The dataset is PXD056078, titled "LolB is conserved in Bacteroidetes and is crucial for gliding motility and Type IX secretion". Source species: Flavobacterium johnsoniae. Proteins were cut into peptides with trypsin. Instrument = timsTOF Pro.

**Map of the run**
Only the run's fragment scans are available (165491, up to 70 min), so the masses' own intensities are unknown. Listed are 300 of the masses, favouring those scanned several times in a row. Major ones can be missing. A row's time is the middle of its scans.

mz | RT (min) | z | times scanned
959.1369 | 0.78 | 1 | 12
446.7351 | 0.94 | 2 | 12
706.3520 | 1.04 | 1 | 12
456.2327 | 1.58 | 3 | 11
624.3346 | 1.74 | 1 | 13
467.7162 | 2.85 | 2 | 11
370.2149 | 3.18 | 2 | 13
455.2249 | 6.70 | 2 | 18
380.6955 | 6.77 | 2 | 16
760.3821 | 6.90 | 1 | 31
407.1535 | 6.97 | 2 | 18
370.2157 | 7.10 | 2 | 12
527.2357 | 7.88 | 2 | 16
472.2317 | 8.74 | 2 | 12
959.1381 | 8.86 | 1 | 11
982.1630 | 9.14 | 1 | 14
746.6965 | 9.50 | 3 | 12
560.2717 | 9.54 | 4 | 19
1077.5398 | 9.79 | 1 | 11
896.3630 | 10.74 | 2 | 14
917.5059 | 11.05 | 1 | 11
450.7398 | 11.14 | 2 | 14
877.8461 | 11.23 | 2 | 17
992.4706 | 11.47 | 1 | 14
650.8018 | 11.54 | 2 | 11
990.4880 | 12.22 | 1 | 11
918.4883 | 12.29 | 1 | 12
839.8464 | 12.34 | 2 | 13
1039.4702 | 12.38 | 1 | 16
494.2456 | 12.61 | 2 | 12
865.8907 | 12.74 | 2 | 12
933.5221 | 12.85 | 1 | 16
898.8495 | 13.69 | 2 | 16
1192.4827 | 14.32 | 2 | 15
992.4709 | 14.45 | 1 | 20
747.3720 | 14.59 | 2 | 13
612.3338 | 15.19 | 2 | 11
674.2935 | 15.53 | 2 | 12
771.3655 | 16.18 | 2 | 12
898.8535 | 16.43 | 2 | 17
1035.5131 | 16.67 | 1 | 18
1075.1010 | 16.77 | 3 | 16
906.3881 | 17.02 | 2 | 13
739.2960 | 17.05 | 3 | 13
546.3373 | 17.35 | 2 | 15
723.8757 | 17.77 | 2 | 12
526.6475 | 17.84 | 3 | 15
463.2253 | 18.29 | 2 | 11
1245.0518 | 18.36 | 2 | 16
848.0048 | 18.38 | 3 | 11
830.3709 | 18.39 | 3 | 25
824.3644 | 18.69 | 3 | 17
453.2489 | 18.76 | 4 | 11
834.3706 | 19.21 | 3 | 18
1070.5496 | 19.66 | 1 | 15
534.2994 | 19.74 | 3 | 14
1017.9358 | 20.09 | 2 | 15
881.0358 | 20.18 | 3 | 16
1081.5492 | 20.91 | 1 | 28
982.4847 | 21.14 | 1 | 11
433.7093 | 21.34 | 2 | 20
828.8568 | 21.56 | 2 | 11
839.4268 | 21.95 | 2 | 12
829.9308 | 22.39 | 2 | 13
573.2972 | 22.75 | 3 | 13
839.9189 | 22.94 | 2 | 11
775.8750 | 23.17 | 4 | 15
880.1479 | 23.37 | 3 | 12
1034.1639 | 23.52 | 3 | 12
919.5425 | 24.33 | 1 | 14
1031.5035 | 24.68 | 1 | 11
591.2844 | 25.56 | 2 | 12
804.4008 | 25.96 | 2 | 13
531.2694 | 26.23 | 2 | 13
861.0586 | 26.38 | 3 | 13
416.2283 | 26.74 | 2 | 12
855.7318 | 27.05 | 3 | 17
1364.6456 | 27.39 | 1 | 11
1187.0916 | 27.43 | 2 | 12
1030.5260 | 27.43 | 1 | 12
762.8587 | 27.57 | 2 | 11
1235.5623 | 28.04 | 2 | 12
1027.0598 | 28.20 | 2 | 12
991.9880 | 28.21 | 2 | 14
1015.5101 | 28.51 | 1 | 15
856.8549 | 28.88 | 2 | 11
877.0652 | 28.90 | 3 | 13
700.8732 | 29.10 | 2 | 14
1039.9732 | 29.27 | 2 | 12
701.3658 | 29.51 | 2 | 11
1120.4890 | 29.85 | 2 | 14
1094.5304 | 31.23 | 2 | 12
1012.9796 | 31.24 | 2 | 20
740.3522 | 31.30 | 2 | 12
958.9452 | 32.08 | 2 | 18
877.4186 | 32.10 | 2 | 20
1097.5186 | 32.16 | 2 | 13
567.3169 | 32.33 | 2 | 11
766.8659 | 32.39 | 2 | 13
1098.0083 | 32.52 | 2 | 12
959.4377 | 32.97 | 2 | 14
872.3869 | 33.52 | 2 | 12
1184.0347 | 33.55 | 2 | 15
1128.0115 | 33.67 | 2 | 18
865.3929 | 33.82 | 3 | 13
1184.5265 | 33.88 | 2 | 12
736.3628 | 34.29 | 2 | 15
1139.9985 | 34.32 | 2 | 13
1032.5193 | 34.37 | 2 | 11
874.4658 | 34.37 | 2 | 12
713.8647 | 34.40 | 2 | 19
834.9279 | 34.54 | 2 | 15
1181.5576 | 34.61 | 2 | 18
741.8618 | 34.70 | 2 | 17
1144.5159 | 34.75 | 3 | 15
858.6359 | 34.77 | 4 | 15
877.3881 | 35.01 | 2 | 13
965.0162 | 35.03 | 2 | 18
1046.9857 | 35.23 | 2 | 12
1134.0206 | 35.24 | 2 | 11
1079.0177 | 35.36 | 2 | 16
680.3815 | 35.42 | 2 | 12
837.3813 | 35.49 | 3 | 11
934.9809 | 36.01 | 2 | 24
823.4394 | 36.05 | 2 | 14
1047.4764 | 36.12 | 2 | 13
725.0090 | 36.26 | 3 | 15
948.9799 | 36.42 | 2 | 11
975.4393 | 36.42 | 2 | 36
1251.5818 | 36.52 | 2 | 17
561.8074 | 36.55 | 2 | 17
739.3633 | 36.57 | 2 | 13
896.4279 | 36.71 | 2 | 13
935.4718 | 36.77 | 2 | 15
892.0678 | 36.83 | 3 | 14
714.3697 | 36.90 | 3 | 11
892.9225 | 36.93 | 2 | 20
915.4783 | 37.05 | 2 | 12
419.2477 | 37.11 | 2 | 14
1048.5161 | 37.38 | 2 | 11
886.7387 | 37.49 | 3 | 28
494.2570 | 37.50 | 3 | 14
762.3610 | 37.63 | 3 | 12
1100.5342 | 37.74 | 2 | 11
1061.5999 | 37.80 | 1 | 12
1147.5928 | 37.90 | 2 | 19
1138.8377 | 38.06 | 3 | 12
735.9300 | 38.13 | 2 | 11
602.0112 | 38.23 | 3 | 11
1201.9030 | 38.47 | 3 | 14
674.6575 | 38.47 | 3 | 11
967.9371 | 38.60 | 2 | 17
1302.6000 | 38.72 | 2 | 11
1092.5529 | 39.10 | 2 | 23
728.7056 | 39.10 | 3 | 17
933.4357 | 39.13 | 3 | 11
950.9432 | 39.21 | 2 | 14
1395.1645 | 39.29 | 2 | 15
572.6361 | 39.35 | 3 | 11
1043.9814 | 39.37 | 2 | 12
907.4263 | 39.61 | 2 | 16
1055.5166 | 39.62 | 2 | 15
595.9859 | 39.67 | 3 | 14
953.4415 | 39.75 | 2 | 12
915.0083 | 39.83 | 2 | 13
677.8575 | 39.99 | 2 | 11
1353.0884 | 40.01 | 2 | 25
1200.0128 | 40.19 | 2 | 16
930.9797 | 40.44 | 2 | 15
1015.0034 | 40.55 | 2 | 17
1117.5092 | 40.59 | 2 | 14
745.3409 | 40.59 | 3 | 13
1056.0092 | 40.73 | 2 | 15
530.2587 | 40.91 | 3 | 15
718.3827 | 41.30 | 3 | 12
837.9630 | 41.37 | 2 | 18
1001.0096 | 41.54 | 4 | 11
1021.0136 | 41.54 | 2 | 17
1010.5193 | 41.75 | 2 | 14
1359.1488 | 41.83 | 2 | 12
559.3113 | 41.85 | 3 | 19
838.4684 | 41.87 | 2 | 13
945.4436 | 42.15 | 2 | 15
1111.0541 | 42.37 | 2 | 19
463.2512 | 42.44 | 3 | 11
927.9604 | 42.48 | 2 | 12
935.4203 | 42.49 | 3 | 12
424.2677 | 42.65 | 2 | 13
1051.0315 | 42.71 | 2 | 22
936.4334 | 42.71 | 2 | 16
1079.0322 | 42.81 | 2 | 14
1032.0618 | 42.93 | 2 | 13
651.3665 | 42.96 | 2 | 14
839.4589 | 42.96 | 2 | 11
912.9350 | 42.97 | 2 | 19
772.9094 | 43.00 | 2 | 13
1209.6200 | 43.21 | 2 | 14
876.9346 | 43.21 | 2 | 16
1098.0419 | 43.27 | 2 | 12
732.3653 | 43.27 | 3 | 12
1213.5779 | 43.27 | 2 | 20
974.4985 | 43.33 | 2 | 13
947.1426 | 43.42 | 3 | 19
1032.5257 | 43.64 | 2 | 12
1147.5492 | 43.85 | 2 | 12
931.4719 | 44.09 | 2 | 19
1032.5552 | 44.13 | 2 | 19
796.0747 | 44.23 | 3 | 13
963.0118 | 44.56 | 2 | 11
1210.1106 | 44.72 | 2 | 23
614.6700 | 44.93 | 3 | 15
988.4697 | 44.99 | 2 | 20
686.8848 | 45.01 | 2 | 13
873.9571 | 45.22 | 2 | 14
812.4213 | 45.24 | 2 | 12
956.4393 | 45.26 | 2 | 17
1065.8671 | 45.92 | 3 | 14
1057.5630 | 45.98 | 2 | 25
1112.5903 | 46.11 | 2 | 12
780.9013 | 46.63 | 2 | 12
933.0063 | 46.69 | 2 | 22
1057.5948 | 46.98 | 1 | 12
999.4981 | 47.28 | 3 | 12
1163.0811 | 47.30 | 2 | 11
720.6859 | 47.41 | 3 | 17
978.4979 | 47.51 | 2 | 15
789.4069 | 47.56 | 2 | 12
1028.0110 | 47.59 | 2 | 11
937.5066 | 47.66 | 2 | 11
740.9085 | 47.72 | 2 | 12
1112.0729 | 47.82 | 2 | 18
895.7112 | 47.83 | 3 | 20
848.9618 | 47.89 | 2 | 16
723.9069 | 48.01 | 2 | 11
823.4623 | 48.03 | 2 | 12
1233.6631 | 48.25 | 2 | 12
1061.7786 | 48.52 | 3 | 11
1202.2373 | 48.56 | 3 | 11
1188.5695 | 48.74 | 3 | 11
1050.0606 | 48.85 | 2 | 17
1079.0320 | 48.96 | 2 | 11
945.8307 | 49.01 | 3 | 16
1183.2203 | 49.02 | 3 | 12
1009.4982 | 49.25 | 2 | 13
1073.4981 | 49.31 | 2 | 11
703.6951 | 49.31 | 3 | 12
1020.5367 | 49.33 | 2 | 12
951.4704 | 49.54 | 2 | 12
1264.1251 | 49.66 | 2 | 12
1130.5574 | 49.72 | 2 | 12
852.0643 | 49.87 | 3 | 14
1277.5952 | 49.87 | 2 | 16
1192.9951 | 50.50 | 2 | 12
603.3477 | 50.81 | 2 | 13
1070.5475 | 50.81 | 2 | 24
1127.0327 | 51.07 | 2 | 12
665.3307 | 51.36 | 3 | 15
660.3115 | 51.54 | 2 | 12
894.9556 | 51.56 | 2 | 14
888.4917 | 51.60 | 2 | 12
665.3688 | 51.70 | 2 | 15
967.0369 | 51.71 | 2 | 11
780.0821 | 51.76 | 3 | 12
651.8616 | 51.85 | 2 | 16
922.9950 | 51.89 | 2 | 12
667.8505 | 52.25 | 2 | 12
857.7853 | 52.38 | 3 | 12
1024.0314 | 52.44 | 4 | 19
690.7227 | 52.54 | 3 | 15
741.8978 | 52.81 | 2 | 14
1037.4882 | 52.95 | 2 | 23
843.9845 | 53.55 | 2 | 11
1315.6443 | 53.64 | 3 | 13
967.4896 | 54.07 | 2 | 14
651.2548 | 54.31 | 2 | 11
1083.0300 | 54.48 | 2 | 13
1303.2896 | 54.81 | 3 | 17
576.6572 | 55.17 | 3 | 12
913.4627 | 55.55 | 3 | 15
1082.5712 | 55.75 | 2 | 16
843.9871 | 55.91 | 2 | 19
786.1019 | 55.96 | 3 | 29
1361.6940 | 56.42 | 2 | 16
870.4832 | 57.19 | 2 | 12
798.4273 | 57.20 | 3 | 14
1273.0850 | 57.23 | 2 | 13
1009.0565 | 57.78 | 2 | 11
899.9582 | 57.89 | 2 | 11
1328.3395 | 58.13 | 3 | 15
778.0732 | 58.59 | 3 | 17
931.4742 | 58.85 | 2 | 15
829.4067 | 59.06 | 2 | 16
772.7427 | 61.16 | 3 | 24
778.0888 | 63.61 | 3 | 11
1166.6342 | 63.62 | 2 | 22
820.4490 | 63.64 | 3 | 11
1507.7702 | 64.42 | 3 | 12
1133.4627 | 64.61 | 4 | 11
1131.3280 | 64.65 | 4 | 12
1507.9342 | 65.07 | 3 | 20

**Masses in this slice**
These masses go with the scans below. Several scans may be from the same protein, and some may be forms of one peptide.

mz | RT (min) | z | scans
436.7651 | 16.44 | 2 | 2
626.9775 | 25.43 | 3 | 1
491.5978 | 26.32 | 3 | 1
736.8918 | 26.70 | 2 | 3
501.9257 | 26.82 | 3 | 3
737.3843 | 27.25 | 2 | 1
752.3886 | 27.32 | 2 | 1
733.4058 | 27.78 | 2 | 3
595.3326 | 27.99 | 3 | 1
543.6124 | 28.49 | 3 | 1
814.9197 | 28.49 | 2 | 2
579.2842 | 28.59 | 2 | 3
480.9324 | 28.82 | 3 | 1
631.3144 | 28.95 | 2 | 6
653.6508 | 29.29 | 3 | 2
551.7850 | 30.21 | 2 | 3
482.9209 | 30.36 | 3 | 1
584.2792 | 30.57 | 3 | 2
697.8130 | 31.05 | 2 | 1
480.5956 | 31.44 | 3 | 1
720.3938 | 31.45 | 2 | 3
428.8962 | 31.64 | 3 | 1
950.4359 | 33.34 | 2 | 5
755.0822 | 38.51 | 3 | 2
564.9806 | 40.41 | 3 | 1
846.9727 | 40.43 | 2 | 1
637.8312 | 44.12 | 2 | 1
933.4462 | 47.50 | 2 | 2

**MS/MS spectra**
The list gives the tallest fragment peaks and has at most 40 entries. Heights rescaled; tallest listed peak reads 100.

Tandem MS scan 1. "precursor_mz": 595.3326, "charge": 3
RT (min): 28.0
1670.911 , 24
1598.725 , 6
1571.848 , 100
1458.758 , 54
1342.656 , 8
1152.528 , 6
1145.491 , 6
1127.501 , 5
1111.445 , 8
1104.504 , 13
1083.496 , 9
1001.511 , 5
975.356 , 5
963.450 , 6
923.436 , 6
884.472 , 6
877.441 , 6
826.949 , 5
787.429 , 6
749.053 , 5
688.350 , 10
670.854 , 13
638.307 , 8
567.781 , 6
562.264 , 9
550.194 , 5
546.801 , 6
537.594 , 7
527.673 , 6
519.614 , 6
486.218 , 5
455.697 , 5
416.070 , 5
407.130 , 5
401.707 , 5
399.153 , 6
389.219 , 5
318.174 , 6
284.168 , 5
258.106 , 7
Proposed sequence: LVITQNGKEILNQDAK
P(correct): 0.80
Could also be: another sequence or form 0.20
Annotated peaks:
y14: 1571.848
y13: 1458.758
y15: 1670.911
y12-NH3²⁺: 670.854
y6: 688.350
y15-H2O²⁺: 826.949

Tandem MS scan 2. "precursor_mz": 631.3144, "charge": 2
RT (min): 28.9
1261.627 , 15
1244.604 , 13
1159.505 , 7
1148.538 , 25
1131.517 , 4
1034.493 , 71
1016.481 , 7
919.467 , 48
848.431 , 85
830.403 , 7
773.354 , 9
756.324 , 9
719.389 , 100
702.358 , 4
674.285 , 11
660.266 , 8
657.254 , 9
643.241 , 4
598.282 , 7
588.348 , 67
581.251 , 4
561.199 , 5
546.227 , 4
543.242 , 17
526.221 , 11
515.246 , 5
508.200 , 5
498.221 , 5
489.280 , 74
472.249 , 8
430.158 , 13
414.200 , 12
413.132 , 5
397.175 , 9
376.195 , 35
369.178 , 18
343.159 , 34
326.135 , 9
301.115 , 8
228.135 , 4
Proposed sequence: LNDAEMVLSNR
P(correct): 0.99
Annotated peaks:
y6: 719.389
y7: 848.431
y4: 489.280
y9: 1034.493
y5: 588.348
y8: 919.467
y3: 376.195
b3: 343.159
y10: 1148.538
b5: 543.242
precursor: 1261.627
internal NDAE: 430.158
b4: 414.200
b5-NH3: 526.221
b6: 674.285
b6-NH3: 657.254
b3-NH3: 326.135
b4-NH3: 397.175
b7-NH3: 756.324
b7: 773.354
y4-NH3: 472.249
internal NDA: 301.115
y9-H2O: 1016.481
a5: 515.246
b2: 228.135
y6-NH3: 702.358
y10-NH3: 1131.517

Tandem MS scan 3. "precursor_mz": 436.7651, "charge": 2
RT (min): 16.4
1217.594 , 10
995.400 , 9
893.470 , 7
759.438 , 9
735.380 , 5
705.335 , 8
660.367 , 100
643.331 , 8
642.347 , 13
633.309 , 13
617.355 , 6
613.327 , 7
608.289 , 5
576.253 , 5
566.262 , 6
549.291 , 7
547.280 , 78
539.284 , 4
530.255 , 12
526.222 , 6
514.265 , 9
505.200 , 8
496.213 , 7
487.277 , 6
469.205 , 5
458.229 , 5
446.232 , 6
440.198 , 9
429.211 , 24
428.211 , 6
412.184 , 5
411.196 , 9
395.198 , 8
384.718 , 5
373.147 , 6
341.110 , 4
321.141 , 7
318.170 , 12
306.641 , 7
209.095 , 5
Proposed sequence: LVITQNGK
P(correct): 0.98
Annotated peaks:
y6: 660.367
y5: 547.280
y4-NH3: 429.211
y6-H2O: 642.347
y5-NH3: 530.255
y7: 759.438
y6-NH3: 643.331
y4: 446.232

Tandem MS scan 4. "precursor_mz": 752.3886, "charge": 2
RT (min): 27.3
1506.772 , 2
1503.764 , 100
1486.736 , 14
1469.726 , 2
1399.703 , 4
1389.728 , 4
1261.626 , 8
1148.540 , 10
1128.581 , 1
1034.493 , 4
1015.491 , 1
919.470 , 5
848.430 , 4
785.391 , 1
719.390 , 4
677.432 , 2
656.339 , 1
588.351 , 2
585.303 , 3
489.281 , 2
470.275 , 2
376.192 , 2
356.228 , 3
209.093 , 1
Relative to scan 2, the neutral mass is about 242.15 Da heavier. Recurring here: scan 2's y3, y4, y5, y6, y7, y8, y9 and y10. Shifted by that mass: scan 2's b2 to 470.275 (b4 here), b3 to 585.303 (b5 here), b4 to 656.339 (b6 here), b5 to 785.391 (b7 here), b7 to 1015.491 (b9 here).
Proposed sequence: NKLNDAEMVLSNR
P(correct): 0.99
Annotated peaks:
precursor: 1503.764
y10: 1148.540
y11: 1261.626
y8: 919.470
y7: 848.430
y12: 1389.728
y6: 719.390
y9: 1034.493
b3: 356.228
b5: 585.303
y5: 588.351
y3: 376.192
y4: 489.281
b4: 470.275
b6: 656.339
b10: 1128.581
b9: 1015.491
b7: 785.391

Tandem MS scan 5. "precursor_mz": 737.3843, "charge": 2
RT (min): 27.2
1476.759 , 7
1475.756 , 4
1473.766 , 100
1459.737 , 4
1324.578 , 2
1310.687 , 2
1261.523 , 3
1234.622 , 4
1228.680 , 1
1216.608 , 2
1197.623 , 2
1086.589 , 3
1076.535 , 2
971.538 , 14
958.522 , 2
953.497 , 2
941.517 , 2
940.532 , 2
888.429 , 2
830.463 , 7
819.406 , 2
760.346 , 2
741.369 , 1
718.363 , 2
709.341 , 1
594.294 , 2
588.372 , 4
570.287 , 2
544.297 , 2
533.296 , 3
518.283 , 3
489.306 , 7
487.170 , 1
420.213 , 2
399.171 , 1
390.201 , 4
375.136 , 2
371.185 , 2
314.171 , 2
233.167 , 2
Proposed sequence: none found

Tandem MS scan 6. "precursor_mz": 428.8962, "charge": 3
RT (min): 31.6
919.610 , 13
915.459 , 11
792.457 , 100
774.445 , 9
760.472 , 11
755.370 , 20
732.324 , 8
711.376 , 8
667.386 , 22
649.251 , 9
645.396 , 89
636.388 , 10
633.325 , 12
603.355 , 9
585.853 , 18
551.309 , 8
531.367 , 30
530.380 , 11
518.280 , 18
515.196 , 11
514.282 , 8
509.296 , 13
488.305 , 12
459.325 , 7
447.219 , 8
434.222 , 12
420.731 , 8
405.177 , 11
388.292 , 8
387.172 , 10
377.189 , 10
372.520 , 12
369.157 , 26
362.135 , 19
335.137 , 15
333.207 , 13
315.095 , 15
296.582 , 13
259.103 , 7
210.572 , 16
Proposed sequence: YSEIFDAALKK
P(correct): 0.90
Annotated peaks:
y7: 792.457
y6: 645.396
b3-H2O: 362.135
internal FDAA: 405.177
y7-H2O: 774.445
y3: 388.292
y4: 459.325

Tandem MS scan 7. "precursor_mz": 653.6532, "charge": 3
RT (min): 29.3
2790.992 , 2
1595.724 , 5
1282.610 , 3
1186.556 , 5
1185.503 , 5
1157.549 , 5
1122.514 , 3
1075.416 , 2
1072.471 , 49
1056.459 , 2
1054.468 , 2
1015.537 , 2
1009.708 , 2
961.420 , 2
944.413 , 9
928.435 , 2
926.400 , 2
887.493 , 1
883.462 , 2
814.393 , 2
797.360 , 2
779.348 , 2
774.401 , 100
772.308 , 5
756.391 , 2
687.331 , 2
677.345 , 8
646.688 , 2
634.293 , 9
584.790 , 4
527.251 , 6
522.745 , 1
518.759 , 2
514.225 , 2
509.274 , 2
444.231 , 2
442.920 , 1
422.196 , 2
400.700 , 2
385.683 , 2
Proposed sequence: ETGNHIYEQIPSNLDTK
P(correct): 0.90
Annotated peaks:
y7: 774.401
b9: 1072.471
b8: 944.413
b6-H2O: 634.293
y6: 677.345
internal PSNLD: 527.251
b11: 1282.610
y9: 1015.537
b9-H2O: 1054.468
y7-H2O: 756.391
b8-H2O: 926.400
b7-H2O: 797.360
y8: 887.493

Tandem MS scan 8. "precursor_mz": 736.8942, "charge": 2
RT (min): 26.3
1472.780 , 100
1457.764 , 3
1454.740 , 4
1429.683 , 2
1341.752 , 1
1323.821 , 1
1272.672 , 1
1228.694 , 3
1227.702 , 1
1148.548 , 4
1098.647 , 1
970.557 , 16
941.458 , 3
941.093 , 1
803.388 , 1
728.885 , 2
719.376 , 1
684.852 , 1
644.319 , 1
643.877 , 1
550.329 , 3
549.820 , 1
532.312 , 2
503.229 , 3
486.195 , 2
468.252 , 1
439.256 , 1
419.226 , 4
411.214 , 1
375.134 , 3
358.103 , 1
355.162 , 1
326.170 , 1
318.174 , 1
Proposed sequence: MNEKPDLIITNGK
P(correct): 0.99
Annotated peaks:
precursor: 1472.780
y9: 970.557
y4: 419.226
b4: 503.229
b8: 941.458
b3: 375.134
y5: 532.312
b4-NH3: 486.195
y10: 1098.647
y10²⁺: 549.820
y12: 1341.752
internal PDLI: 439.256
b3-NH3: 358.103
internal PDL: 326.170
y11: 1227.702
y3: 318.174

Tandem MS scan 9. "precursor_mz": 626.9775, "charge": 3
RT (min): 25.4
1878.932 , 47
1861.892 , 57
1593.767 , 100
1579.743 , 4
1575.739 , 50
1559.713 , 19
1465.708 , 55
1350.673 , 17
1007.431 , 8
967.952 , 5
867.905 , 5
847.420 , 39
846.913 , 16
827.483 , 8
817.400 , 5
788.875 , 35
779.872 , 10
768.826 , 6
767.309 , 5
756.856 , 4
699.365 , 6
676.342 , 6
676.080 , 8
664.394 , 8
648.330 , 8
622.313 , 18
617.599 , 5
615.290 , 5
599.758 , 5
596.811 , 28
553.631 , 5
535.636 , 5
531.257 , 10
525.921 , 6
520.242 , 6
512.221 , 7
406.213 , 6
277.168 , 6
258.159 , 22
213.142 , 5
Proposed sequence: WVQDGTGGNHYIEFKK
P(correct): 0.90
Annotated peaks:
y14: 1593.767
y13: 1465.708
y14-H2O: 1575.739
y14-NH3²⁺: 788.875
y10²⁺: 596.811
a2: 258.159
y12: 1350.673
y15²⁺: 846.913
y5: 664.394
b4-NH3: 512.221
b11-NH3²⁺: 599.758

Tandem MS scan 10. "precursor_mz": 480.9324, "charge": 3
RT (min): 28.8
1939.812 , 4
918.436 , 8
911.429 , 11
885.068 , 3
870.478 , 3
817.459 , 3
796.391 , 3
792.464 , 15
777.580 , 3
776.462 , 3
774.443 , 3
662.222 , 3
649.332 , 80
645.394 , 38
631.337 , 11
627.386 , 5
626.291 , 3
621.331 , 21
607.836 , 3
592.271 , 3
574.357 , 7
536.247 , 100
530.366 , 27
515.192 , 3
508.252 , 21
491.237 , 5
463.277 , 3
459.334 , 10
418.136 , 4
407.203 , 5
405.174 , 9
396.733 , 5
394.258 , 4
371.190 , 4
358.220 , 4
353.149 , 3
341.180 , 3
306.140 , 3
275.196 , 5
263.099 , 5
Compared with scan 6, this peptide measures about 156.11 Da heavier. Shared peaks include that scan's y4, y6 and y7.
Proposed sequence: RYSEIFDAALKK
P(correct): 0.99
Annotated peaks:
b4: 536.247
b5: 649.332
y6: 645.394
y5: 530.366
a4: 508.252
y7: 792.464
b7: 911.429
y4: 459.334
internal FDAA: 405.174
b3: 407.203
y6-H2O: 627.386
y7²⁺: 396.733
internal DAAL: 371.190
b6: 796.391
y7-H2O: 774.443

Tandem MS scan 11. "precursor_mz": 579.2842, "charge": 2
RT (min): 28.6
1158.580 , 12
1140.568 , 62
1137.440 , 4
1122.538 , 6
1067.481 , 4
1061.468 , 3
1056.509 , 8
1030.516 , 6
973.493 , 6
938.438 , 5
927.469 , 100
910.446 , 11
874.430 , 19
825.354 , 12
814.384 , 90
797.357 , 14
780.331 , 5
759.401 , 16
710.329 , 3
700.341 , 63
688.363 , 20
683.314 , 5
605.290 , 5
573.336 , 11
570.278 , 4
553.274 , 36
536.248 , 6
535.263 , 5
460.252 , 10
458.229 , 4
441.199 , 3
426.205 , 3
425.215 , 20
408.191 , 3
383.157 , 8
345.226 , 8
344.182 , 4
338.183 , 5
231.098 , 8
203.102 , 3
Proposed sequence: TELNFQSYR
P(correct): 0.99
Annotated peaks:
y7: 927.469
y6: 814.384
y5: 700.341
y4: 553.274
y3: 425.215
y6-NH3: 797.357
y7-NH3: 910.446
b2: 231.098
y8: 1056.509
y4-NH3: 536.248
y4-H2O: 535.263
y2: 338.183
b5: 605.290
y5-NH3: 683.314
b4: 458.229
b3: 344.182
precursor-H2O²⁺: 570.278
b4-NH3: 441.199
a2: 203.102
y3-NH3: 408.191

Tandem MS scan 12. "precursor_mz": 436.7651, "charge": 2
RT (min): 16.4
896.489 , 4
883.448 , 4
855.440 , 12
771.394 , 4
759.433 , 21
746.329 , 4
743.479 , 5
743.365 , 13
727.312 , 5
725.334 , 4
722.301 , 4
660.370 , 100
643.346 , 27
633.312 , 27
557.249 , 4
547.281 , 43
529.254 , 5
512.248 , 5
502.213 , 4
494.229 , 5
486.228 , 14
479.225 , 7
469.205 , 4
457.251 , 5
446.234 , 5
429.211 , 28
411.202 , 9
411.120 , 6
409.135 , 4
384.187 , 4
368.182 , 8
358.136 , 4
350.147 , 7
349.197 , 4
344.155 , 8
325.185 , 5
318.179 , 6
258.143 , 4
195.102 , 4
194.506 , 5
Same precursor as scan 3 and at about the same time. Shared peaks include scan 3's y4, y5, y6 and y7.
Proposed sequence: LVITQNGK
P(correct): 0.99
Annotated peaks:
y6: 660.370
y5: 547.281
y4-NH3: 429.211
y7: 759.433
internal TQN: 344.155
y3: 318.179
y4: 446.234

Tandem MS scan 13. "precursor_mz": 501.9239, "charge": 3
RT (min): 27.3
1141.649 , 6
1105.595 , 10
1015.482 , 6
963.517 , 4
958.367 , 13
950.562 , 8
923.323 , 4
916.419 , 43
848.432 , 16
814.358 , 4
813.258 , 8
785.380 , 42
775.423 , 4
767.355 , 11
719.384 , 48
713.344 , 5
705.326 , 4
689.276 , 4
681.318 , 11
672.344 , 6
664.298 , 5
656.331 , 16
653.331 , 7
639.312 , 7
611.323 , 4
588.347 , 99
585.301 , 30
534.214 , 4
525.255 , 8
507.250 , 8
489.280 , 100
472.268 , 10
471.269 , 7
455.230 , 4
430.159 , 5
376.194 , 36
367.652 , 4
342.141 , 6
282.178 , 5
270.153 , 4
Same neutral mass as scan 4, at another charge and at about the same time. The peaks in common include scan 4's b6, b7, b9, y3, y4, y5, y6 and y7.
Proposed sequence: NKLNDAEMVLSNR
P(correct): 0.99
Annotated peaks:
y4: 489.280
y5: 588.347
y6: 719.384
b8: 916.419
b7: 785.380
y3: 376.194
b5: 585.301
y7: 848.432
b6: 656.331
y4-H2O: 471.269
b6-NH3: 639.312
b9: 1015.482
internal NDAE: 430.159

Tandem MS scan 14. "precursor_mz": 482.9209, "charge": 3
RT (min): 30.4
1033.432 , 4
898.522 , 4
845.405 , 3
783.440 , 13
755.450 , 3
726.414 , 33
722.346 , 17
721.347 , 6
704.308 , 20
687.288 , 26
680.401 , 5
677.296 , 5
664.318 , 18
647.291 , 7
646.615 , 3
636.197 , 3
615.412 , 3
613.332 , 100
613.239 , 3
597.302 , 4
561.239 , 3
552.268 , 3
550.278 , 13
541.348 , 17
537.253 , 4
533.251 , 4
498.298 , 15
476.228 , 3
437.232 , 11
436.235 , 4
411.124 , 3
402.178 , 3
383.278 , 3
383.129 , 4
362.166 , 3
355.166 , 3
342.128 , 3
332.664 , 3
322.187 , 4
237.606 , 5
Proposed sequence: IRIDDLGNNNFR
P(correct): 0.99
Annotated peaks:
b5: 613.332
b6: 726.414
y6-NH3: 704.308
y5: 664.318
b4: 498.298
b7: 783.440
y4: 550.278
y5-NH3: 647.291
y6: 721.347
y4-NH3: 533.251
y2: 322.187
y3: 436.235
y5²⁺: 332.664
b3: 383.278

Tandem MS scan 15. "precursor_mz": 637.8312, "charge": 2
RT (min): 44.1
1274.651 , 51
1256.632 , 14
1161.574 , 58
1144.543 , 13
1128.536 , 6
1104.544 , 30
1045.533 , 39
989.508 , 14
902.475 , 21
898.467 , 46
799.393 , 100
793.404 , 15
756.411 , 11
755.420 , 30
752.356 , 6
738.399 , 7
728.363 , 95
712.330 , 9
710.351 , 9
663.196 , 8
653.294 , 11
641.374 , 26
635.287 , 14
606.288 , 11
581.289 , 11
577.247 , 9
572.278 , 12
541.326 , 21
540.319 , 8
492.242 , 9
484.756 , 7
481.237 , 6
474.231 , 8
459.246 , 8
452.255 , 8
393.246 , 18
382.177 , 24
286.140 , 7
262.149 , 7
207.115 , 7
Proposed sequence: LGDSFNTFFVK
P(correct): 0.90
Annotated peaks:
y10: 1161.574
precursor: 1274.651
y6: 755.420
y9: 1104.544
y5: 641.374
y7: 902.475
y3: 393.246
y8: 989.508
y10-NH3: 1144.543
y10-H2O²⁺: 572.278
y10²⁺: 581.289
y4: 540.319
b3: 286.140
b10: 1128.536

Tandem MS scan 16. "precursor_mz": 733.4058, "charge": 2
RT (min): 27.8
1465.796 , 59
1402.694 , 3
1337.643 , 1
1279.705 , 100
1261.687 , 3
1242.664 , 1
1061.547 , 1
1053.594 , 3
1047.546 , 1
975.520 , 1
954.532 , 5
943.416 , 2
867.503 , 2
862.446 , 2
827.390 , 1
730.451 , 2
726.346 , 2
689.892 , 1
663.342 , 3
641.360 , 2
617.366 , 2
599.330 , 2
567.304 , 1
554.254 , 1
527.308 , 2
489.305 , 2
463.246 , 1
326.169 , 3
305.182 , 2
Proposed sequence: SVPEVSHIQAIASK
P(correct): 0.99
Annotated peaks:
y12: 1279.705
y9: 954.532
y10: 1053.594
y12-H2O: 1261.687
y3: 305.182
y8: 867.503
y6: 617.366
y7: 730.451
y5: 489.305
y10²⁺: 527.308
y13²⁺: 689.892

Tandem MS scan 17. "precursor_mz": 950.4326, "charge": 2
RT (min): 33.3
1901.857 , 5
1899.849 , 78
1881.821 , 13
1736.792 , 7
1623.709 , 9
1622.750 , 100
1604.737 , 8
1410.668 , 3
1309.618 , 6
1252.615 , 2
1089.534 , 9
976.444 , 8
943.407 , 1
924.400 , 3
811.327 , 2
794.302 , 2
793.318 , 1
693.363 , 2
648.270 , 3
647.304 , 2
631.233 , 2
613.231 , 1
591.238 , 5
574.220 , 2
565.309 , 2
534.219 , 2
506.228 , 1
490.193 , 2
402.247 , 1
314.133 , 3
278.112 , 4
Proposed sequence: no peptide assigned

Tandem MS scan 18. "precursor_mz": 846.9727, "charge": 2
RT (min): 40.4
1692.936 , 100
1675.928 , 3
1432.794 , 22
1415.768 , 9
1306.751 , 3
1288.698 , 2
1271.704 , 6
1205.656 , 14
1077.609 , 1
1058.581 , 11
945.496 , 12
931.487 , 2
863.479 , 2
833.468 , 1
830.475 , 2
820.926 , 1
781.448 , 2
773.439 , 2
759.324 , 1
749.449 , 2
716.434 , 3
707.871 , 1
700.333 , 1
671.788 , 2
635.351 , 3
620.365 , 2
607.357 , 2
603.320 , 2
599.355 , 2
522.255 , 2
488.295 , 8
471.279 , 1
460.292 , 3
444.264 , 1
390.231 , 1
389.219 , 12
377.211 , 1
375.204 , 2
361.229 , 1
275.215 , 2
Proposed sequence: FIQVFIDNVQVDKK
P(correct): 0.99
Annotated peaks:
precursor: 1692.936
y12: 1432.794
y10: 1205.656
b3: 389.219
y8: 945.496
y9: 1058.581
y12-NH3: 1415.768
b4: 488.295
a4: 460.292
b5: 635.351
y6: 716.434
internal QVF: 375.204
b7: 863.479
y5-H2O: 599.355
y10²⁺: 603.320
y7: 830.475
y13²⁺: 773.439
a3: 361.229
y3: 390.231

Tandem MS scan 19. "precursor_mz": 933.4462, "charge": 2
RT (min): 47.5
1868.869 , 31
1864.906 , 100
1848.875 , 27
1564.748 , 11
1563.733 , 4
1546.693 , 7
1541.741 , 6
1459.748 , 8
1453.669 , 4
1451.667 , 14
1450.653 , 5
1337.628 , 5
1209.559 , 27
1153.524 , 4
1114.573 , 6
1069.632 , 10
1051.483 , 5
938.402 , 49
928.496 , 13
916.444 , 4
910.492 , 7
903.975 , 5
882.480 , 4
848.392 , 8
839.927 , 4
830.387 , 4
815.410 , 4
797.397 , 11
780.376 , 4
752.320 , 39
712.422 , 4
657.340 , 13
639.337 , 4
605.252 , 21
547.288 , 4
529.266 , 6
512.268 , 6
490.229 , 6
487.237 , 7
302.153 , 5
Proposed sequence: GIMLNQGTIWFDEEGR
P(correct): 0.99
Annotated peaks:
y7: 938.402
y6: 752.320
y10: 1209.559
y5: 605.252
y12: 1451.667
b9: 928.496
b6: 657.340
y13: 1564.748
b8-H2O: 797.397
y14²⁺: 848.392
b9-H2O: 910.492
internal MLNQ: 487.237
y4: 490.229
b10: 1114.573
b3: 302.153
y8: 1051.483
y11: 1337.628
b6-H2O: 639.337
b8: 815.410

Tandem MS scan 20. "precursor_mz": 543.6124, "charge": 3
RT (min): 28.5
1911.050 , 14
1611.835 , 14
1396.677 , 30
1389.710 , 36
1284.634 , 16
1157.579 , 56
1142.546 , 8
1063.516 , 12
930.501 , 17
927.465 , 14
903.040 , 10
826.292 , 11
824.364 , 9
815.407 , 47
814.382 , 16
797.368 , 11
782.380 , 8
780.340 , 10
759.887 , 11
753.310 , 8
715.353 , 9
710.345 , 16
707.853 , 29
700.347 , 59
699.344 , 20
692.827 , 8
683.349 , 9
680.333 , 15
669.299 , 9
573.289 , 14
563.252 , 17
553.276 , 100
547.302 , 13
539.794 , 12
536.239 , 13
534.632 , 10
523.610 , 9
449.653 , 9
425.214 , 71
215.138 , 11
Against scan 11, the neutral mass is about 471.26 Da heavier. Shared peaks include scan 11's y3, y4, y5, y6 and y7.
Proposed sequence: TIEKTELNFQSYR
P(correct): 0.99
Annotated peaks:
y4: 553.276
y3: 425.214
y5: 700.347
y9: 1157.579
y11-H2O: 1396.677
y11²⁺: 707.853
y11-NH3²⁺: 699.344
y6: 814.382
y7: 927.465
y4-NH3: 536.239
b2: 215.138
y6-NH3: 797.368

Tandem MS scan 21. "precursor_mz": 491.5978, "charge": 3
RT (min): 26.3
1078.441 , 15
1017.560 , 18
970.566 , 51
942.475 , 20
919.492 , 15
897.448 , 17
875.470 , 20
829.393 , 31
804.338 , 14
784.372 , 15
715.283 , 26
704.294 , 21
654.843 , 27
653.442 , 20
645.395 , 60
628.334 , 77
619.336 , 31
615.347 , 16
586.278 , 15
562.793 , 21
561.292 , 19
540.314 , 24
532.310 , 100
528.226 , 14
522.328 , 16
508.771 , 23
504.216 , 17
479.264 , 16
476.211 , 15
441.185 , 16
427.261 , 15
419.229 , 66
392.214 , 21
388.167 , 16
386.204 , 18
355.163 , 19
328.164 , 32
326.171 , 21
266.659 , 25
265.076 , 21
Same neutral mass as scan 8, at another charge and at about the same time. Recurring here: scan 8's y4, y5 and y9.
Proposed sequence: MNEKPDLIITNGK
P(correct): 0.90
Annotated peaks:
y5: 532.310
y4: 419.229
y6: 645.395
y9: 970.566
b12-H2O²⁺: 654.843
y5²⁺: 266.659
internal PDL: 326.171
internal ITNG: 386.204

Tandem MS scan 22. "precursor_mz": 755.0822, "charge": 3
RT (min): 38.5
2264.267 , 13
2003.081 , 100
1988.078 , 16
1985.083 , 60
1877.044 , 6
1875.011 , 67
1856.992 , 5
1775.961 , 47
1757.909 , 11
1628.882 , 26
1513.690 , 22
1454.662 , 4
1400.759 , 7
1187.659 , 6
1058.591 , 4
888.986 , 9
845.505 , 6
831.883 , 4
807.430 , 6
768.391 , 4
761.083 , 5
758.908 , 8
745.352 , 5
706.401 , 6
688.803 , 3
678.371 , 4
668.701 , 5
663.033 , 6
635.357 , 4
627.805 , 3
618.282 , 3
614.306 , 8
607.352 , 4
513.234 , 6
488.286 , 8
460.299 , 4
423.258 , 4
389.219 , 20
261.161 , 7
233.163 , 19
Relative to scan 18, this peptide measures about 570.29 Da heavier. The peaks in common include scan 18's b3, b4 and b5. Shifted by that mass, divided by the ion's charge: scan 18's y7 to 1400.759 (y12 here), y9 to 1628.882 (y14 here), y10 to 1775.961 (y15 here), y12 to 2003.081 (y17 here), y13²⁺ to 1058.591 (y18²⁺ here).
Proposed sequence: FIQVFIDNVQVDKKEEIAK
P(correct): 0.90
Annotated peaks:
y17: 2003.081
y16: 1875.011
y17-H2O: 1985.083
y15: 1775.961
y14: 1628.882
b3: 389.219
a2: 233.163
y15-H2O: 1757.909
b4: 488.286
y12: 1400.759
b2: 261.161
y7: 845.505
y10: 1187.659
y16-H2O: 1856.992
b5: 635.357
y18²⁺: 1058.591
y7²⁺: 423.258

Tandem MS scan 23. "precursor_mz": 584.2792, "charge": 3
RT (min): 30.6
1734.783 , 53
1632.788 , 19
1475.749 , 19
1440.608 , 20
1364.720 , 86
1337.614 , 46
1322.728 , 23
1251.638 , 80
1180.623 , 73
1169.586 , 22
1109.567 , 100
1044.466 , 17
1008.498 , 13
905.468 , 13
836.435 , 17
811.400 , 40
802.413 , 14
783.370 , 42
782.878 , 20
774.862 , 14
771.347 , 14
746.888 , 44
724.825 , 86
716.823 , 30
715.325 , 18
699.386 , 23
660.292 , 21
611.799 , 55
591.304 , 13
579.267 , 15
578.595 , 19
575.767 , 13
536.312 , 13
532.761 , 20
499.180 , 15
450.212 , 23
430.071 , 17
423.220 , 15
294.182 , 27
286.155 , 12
Relative to scan 9, this peptide measures about 128.09 Da lighter. Shifted by that mass, divided by the ion's charge: scan 9's y5 to 536.312 (y4 here), y10²⁺ to 532.761 (y9²⁺ here), y13 to 1337.614 (y12 here), y15²⁺ to 782.878 (y14²⁺ here).
Proposed sequence: WVQDGTGGNHYIEFK
P(correct): 0.99
Annotated peaks:
y13-NH3²⁺: 724.825
y11²⁺: 611.799
y12: 1337.614
y2: 294.182
y14²⁺: 782.878
y9²⁺: 532.761
b13-NH3: 1440.608
precursor-NH3³⁺: 578.595
y6: 836.435
y3: 423.220
y4: 536.312
b2: 286.155
Likely co-fragmented peptide: MEQLAAGFDKTESGLR (3+, m/z 584.96): y8 905.468, y10 1109.567, y12 1251.638, y13 1364.720

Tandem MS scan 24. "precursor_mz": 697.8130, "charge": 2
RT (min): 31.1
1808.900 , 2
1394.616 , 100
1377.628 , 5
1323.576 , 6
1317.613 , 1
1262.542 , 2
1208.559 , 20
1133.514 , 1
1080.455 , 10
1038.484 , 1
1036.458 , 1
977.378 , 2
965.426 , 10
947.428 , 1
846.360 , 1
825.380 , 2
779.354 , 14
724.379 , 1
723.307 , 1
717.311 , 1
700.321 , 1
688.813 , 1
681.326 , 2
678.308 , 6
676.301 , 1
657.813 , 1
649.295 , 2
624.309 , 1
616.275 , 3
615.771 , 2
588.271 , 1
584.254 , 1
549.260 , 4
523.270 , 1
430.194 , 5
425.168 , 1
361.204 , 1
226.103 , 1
Proposed sequence: ADKDWTEMGWR
P(correct): 0.99
Annotated peaks:
precursor: 1394.616
y9: 1208.559
y6: 779.354
y7: 965.426
y8: 1080.455
y5: 678.308
y10: 1323.576
b4: 430.194
y4: 549.260
b5: 616.275
y2: 361.204
precursor-H2O²⁺: 688.813
b6: 717.311
b7: 846.360
y7-H2O: 947.428

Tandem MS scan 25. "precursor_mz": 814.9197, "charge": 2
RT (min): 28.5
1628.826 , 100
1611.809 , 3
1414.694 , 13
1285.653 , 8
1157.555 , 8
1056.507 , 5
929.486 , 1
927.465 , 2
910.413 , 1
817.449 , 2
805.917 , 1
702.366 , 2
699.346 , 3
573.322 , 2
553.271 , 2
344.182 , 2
Same neutral mass as scan 20, at another charge and at about the same time. Recurring here: that scan's y4, y7 and y9.
Proposed sequence: TIEKTELNFQSYR
P(correct): 0.99
Annotated peaks:
precursor: 1628.826
y11: 1414.694
y10: 1285.653
y9: 1157.555
y8: 1056.507
b5: 573.322
b6: 702.366
y7: 927.465
y4: 553.271
b3: 344.182
precursor-H2O²⁺: 805.917
b8: 929.486

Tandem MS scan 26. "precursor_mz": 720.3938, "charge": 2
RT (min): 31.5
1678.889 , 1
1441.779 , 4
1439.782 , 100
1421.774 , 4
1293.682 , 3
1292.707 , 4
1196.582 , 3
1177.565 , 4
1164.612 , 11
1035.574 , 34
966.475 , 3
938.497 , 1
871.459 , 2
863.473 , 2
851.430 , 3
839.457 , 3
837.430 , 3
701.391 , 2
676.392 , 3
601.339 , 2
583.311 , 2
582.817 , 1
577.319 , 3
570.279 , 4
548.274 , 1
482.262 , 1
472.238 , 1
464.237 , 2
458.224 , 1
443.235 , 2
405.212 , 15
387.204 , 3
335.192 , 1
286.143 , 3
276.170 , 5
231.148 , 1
Proposed sequence: FKEPVYVLETSK
P(correct): 0.99
Annotated peaks:
precursor: 1439.782
y9: 1035.574
b3: 405.212
y10: 1164.612
b2: 276.170
y11: 1292.707
y7: 839.457
y5: 577.319
b11: 1293.682
b3-H2O: 387.204
y6: 676.392
internal PVYVLE: 701.391
b5: 601.339
b7: 863.473
y4: 464.237
y10²⁺: 582.817
y3: 335.192

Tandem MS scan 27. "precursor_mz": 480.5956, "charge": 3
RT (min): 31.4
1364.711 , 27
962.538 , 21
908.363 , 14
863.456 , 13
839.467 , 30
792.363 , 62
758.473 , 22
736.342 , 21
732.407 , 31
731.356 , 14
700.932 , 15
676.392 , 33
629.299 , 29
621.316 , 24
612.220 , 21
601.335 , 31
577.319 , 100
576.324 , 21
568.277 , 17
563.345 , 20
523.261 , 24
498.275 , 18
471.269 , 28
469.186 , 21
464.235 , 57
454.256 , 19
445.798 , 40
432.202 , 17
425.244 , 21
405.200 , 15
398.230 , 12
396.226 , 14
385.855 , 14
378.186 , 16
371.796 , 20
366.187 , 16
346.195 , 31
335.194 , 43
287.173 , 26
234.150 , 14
Same neutral mass as scan 26, at another charge and at about the same time. Recurring here: that scan's b5, b7, y3, y4, y5, y6 and y7.
Proposed sequence: FKEPVYVLETSK
P(correct): 0.90
Annotated peaks:
y5: 577.319
y4: 464.235
y3: 335.194
y6: 676.392
b5: 601.335
y7: 839.467
b7: 863.456

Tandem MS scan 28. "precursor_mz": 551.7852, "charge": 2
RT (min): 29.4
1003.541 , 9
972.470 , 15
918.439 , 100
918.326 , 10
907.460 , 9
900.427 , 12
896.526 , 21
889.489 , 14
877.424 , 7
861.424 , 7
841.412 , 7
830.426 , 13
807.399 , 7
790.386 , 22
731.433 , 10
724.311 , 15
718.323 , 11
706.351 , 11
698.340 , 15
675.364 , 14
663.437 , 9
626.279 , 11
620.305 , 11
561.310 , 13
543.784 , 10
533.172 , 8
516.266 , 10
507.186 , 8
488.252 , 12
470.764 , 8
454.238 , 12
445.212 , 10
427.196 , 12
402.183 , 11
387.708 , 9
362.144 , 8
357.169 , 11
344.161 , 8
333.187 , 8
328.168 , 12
Proposed sequence: ALGADNWTVR
P(correct): 0.99
Annotated peaks:
y8: 918.439
y6: 790.386
y5: 675.364
y4: 561.310
y8-H2O: 900.427
y9²⁺: 516.266
y7: 861.424

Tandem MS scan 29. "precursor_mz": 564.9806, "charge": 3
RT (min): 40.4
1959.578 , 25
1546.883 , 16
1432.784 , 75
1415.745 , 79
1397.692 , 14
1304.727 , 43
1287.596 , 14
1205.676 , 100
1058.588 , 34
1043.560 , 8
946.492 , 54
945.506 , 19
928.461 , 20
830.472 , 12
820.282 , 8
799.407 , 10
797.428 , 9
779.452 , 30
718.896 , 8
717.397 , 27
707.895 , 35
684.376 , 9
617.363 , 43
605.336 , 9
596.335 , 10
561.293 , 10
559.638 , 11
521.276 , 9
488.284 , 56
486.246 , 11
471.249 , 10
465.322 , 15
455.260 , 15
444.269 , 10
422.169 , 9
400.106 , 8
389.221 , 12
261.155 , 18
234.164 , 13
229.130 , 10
The same neutral mass as scan 18, at another charge and at about the same time. The peaks in common include scan 18's b3, b4, y7, y8, y9, y10 and y12.
Proposed sequence: FIQVFIDNVQVDKK
P(correct): 0.99
Annotated peaks:
y10: 1205.676
y12-NH3: 1415.745
y12: 1432.784
b4: 488.284
y11: 1304.727
y5: 617.363
y12-H2O²⁺: 707.895
y9: 1058.588
y8-NH3: 928.461
y8: 945.506
b2: 261.155
y7: 830.472
b3: 389.221
y9-NH3²⁺: 521.276

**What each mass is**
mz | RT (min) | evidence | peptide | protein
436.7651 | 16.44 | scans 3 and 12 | LVITQNGK | Uncharacterized protein (A5FL81)
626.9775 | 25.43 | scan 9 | WVQDGTGGNHYIEFKK | Uncharacterized protein (A5FL81)
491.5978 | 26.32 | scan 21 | MNEKPDLIITNGK | Uncharacterized protein (A5FL81)
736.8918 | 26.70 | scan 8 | MNEKPDLIITNGK | Uncharacterized protein (A5FL81)
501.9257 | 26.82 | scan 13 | NKLNDAEMVLSNR | DUF4266 domain-containing protein (A0A1M5W903)
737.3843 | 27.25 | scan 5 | not assigned | -
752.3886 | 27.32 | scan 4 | NKLNDAEMVLSNR | DUF4266 domain-containing protein (A0A1M5W903)
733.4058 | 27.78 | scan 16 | SVPEVSHIQAIASK | Lipoprotein-releasing system permease protein (A0A1M5T5Y6)
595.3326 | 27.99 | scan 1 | LVITQNGKEILNQDAK (uncertain) | Uncharacterized protein (A5FL81), if the peptide is right
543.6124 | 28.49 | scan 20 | TIEKTELNFQSYR | DUF4266 domain-containing protein (A0A1M5W903)
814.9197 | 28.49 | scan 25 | TIEKTELNFQSYR | DUF4266 domain-containing protein (A0A1M5W903)
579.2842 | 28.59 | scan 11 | TELNFQSYR | DUF4266 domain-containing protein (A0A1M5W903)
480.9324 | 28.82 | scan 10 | RYSEIFDAALKK | Uncharacterized protein (A5FL81)
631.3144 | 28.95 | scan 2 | LNDAEMVLSNR | DUF4266 domain-containing protein (A0A1M5W903)
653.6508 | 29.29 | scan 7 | ETGNHIYEQIPSNLDTK | Lipoprotein-releasing system permease protein (A0A1M5T5Y6)
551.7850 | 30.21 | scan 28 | ALGADNWTVR | Lipoprotein-releasing system permease protein (A0A1M5T5Y6)
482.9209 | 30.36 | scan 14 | IRIDDLGNNNFR | Uncharacterized protein (A5FL81)
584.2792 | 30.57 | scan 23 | WVQDGTGGNHYIEFK | Uncharacterized protein (A5FL81)
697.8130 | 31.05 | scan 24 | ADKDWTEMGWR | Uncharacterized protein (A5FL81)
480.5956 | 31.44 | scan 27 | FKEPVYVLETSK | Uncharacterized protein (A5FL81)
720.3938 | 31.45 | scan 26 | FKEPVYVLETSK | Uncharacterized protein (A5FL81)
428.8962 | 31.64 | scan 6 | YSEIFDAALKK | Uncharacterized protein (A5FL81)
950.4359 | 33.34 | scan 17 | not assigned | -
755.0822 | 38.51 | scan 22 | FIQVFIDNVQVDKKEEIAK | Uncharacterized protein (A5FL81)
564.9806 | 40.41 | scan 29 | FIQVFIDNVQVDKK | Uncharacterized protein (A5FL81)
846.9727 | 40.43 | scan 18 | FIQVFIDNVQVDKK | Uncharacterized protein (A5FL81)
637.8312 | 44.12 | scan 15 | LGDSFNTFFVK | Lipoprotein-releasing system permease protein (A0A1M5T5Y6)
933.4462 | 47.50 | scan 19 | GIMLNQGTIWFDEEGR | Uncharacterized protein (A5FL81)

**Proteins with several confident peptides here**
- Scans 2, 4, 11, 13, 20 and 25: 4 peptides of DUF4266 domain-containing protein (SAMN05444388_1259, A0A1M5W903). These scans cover residues 29-54 of its 72 residues.
- Scans 3, 6, 8, 9, 10, 12, 14, 18, 19, 21, 22, 23, 24, 26, 27 and 29: 12 peptides of Uncharacterized protein (Fjoh_0998, A5FL81). These scans cover residues 29-47, 71-82, 89-115, 148-159, 162-173, 183-211 and 233-240 of its 252 residues. Scan 1 may belong here too.
- Scans 7, 15, 16 and 28: 4 peptides of Lipoprotein-releasing system permease protein (SAMN05444388_1112, A0A1M5T5Y6). These scans cover residues 94-107, 168-178, 241-257 and 312-321 of its 411 residues.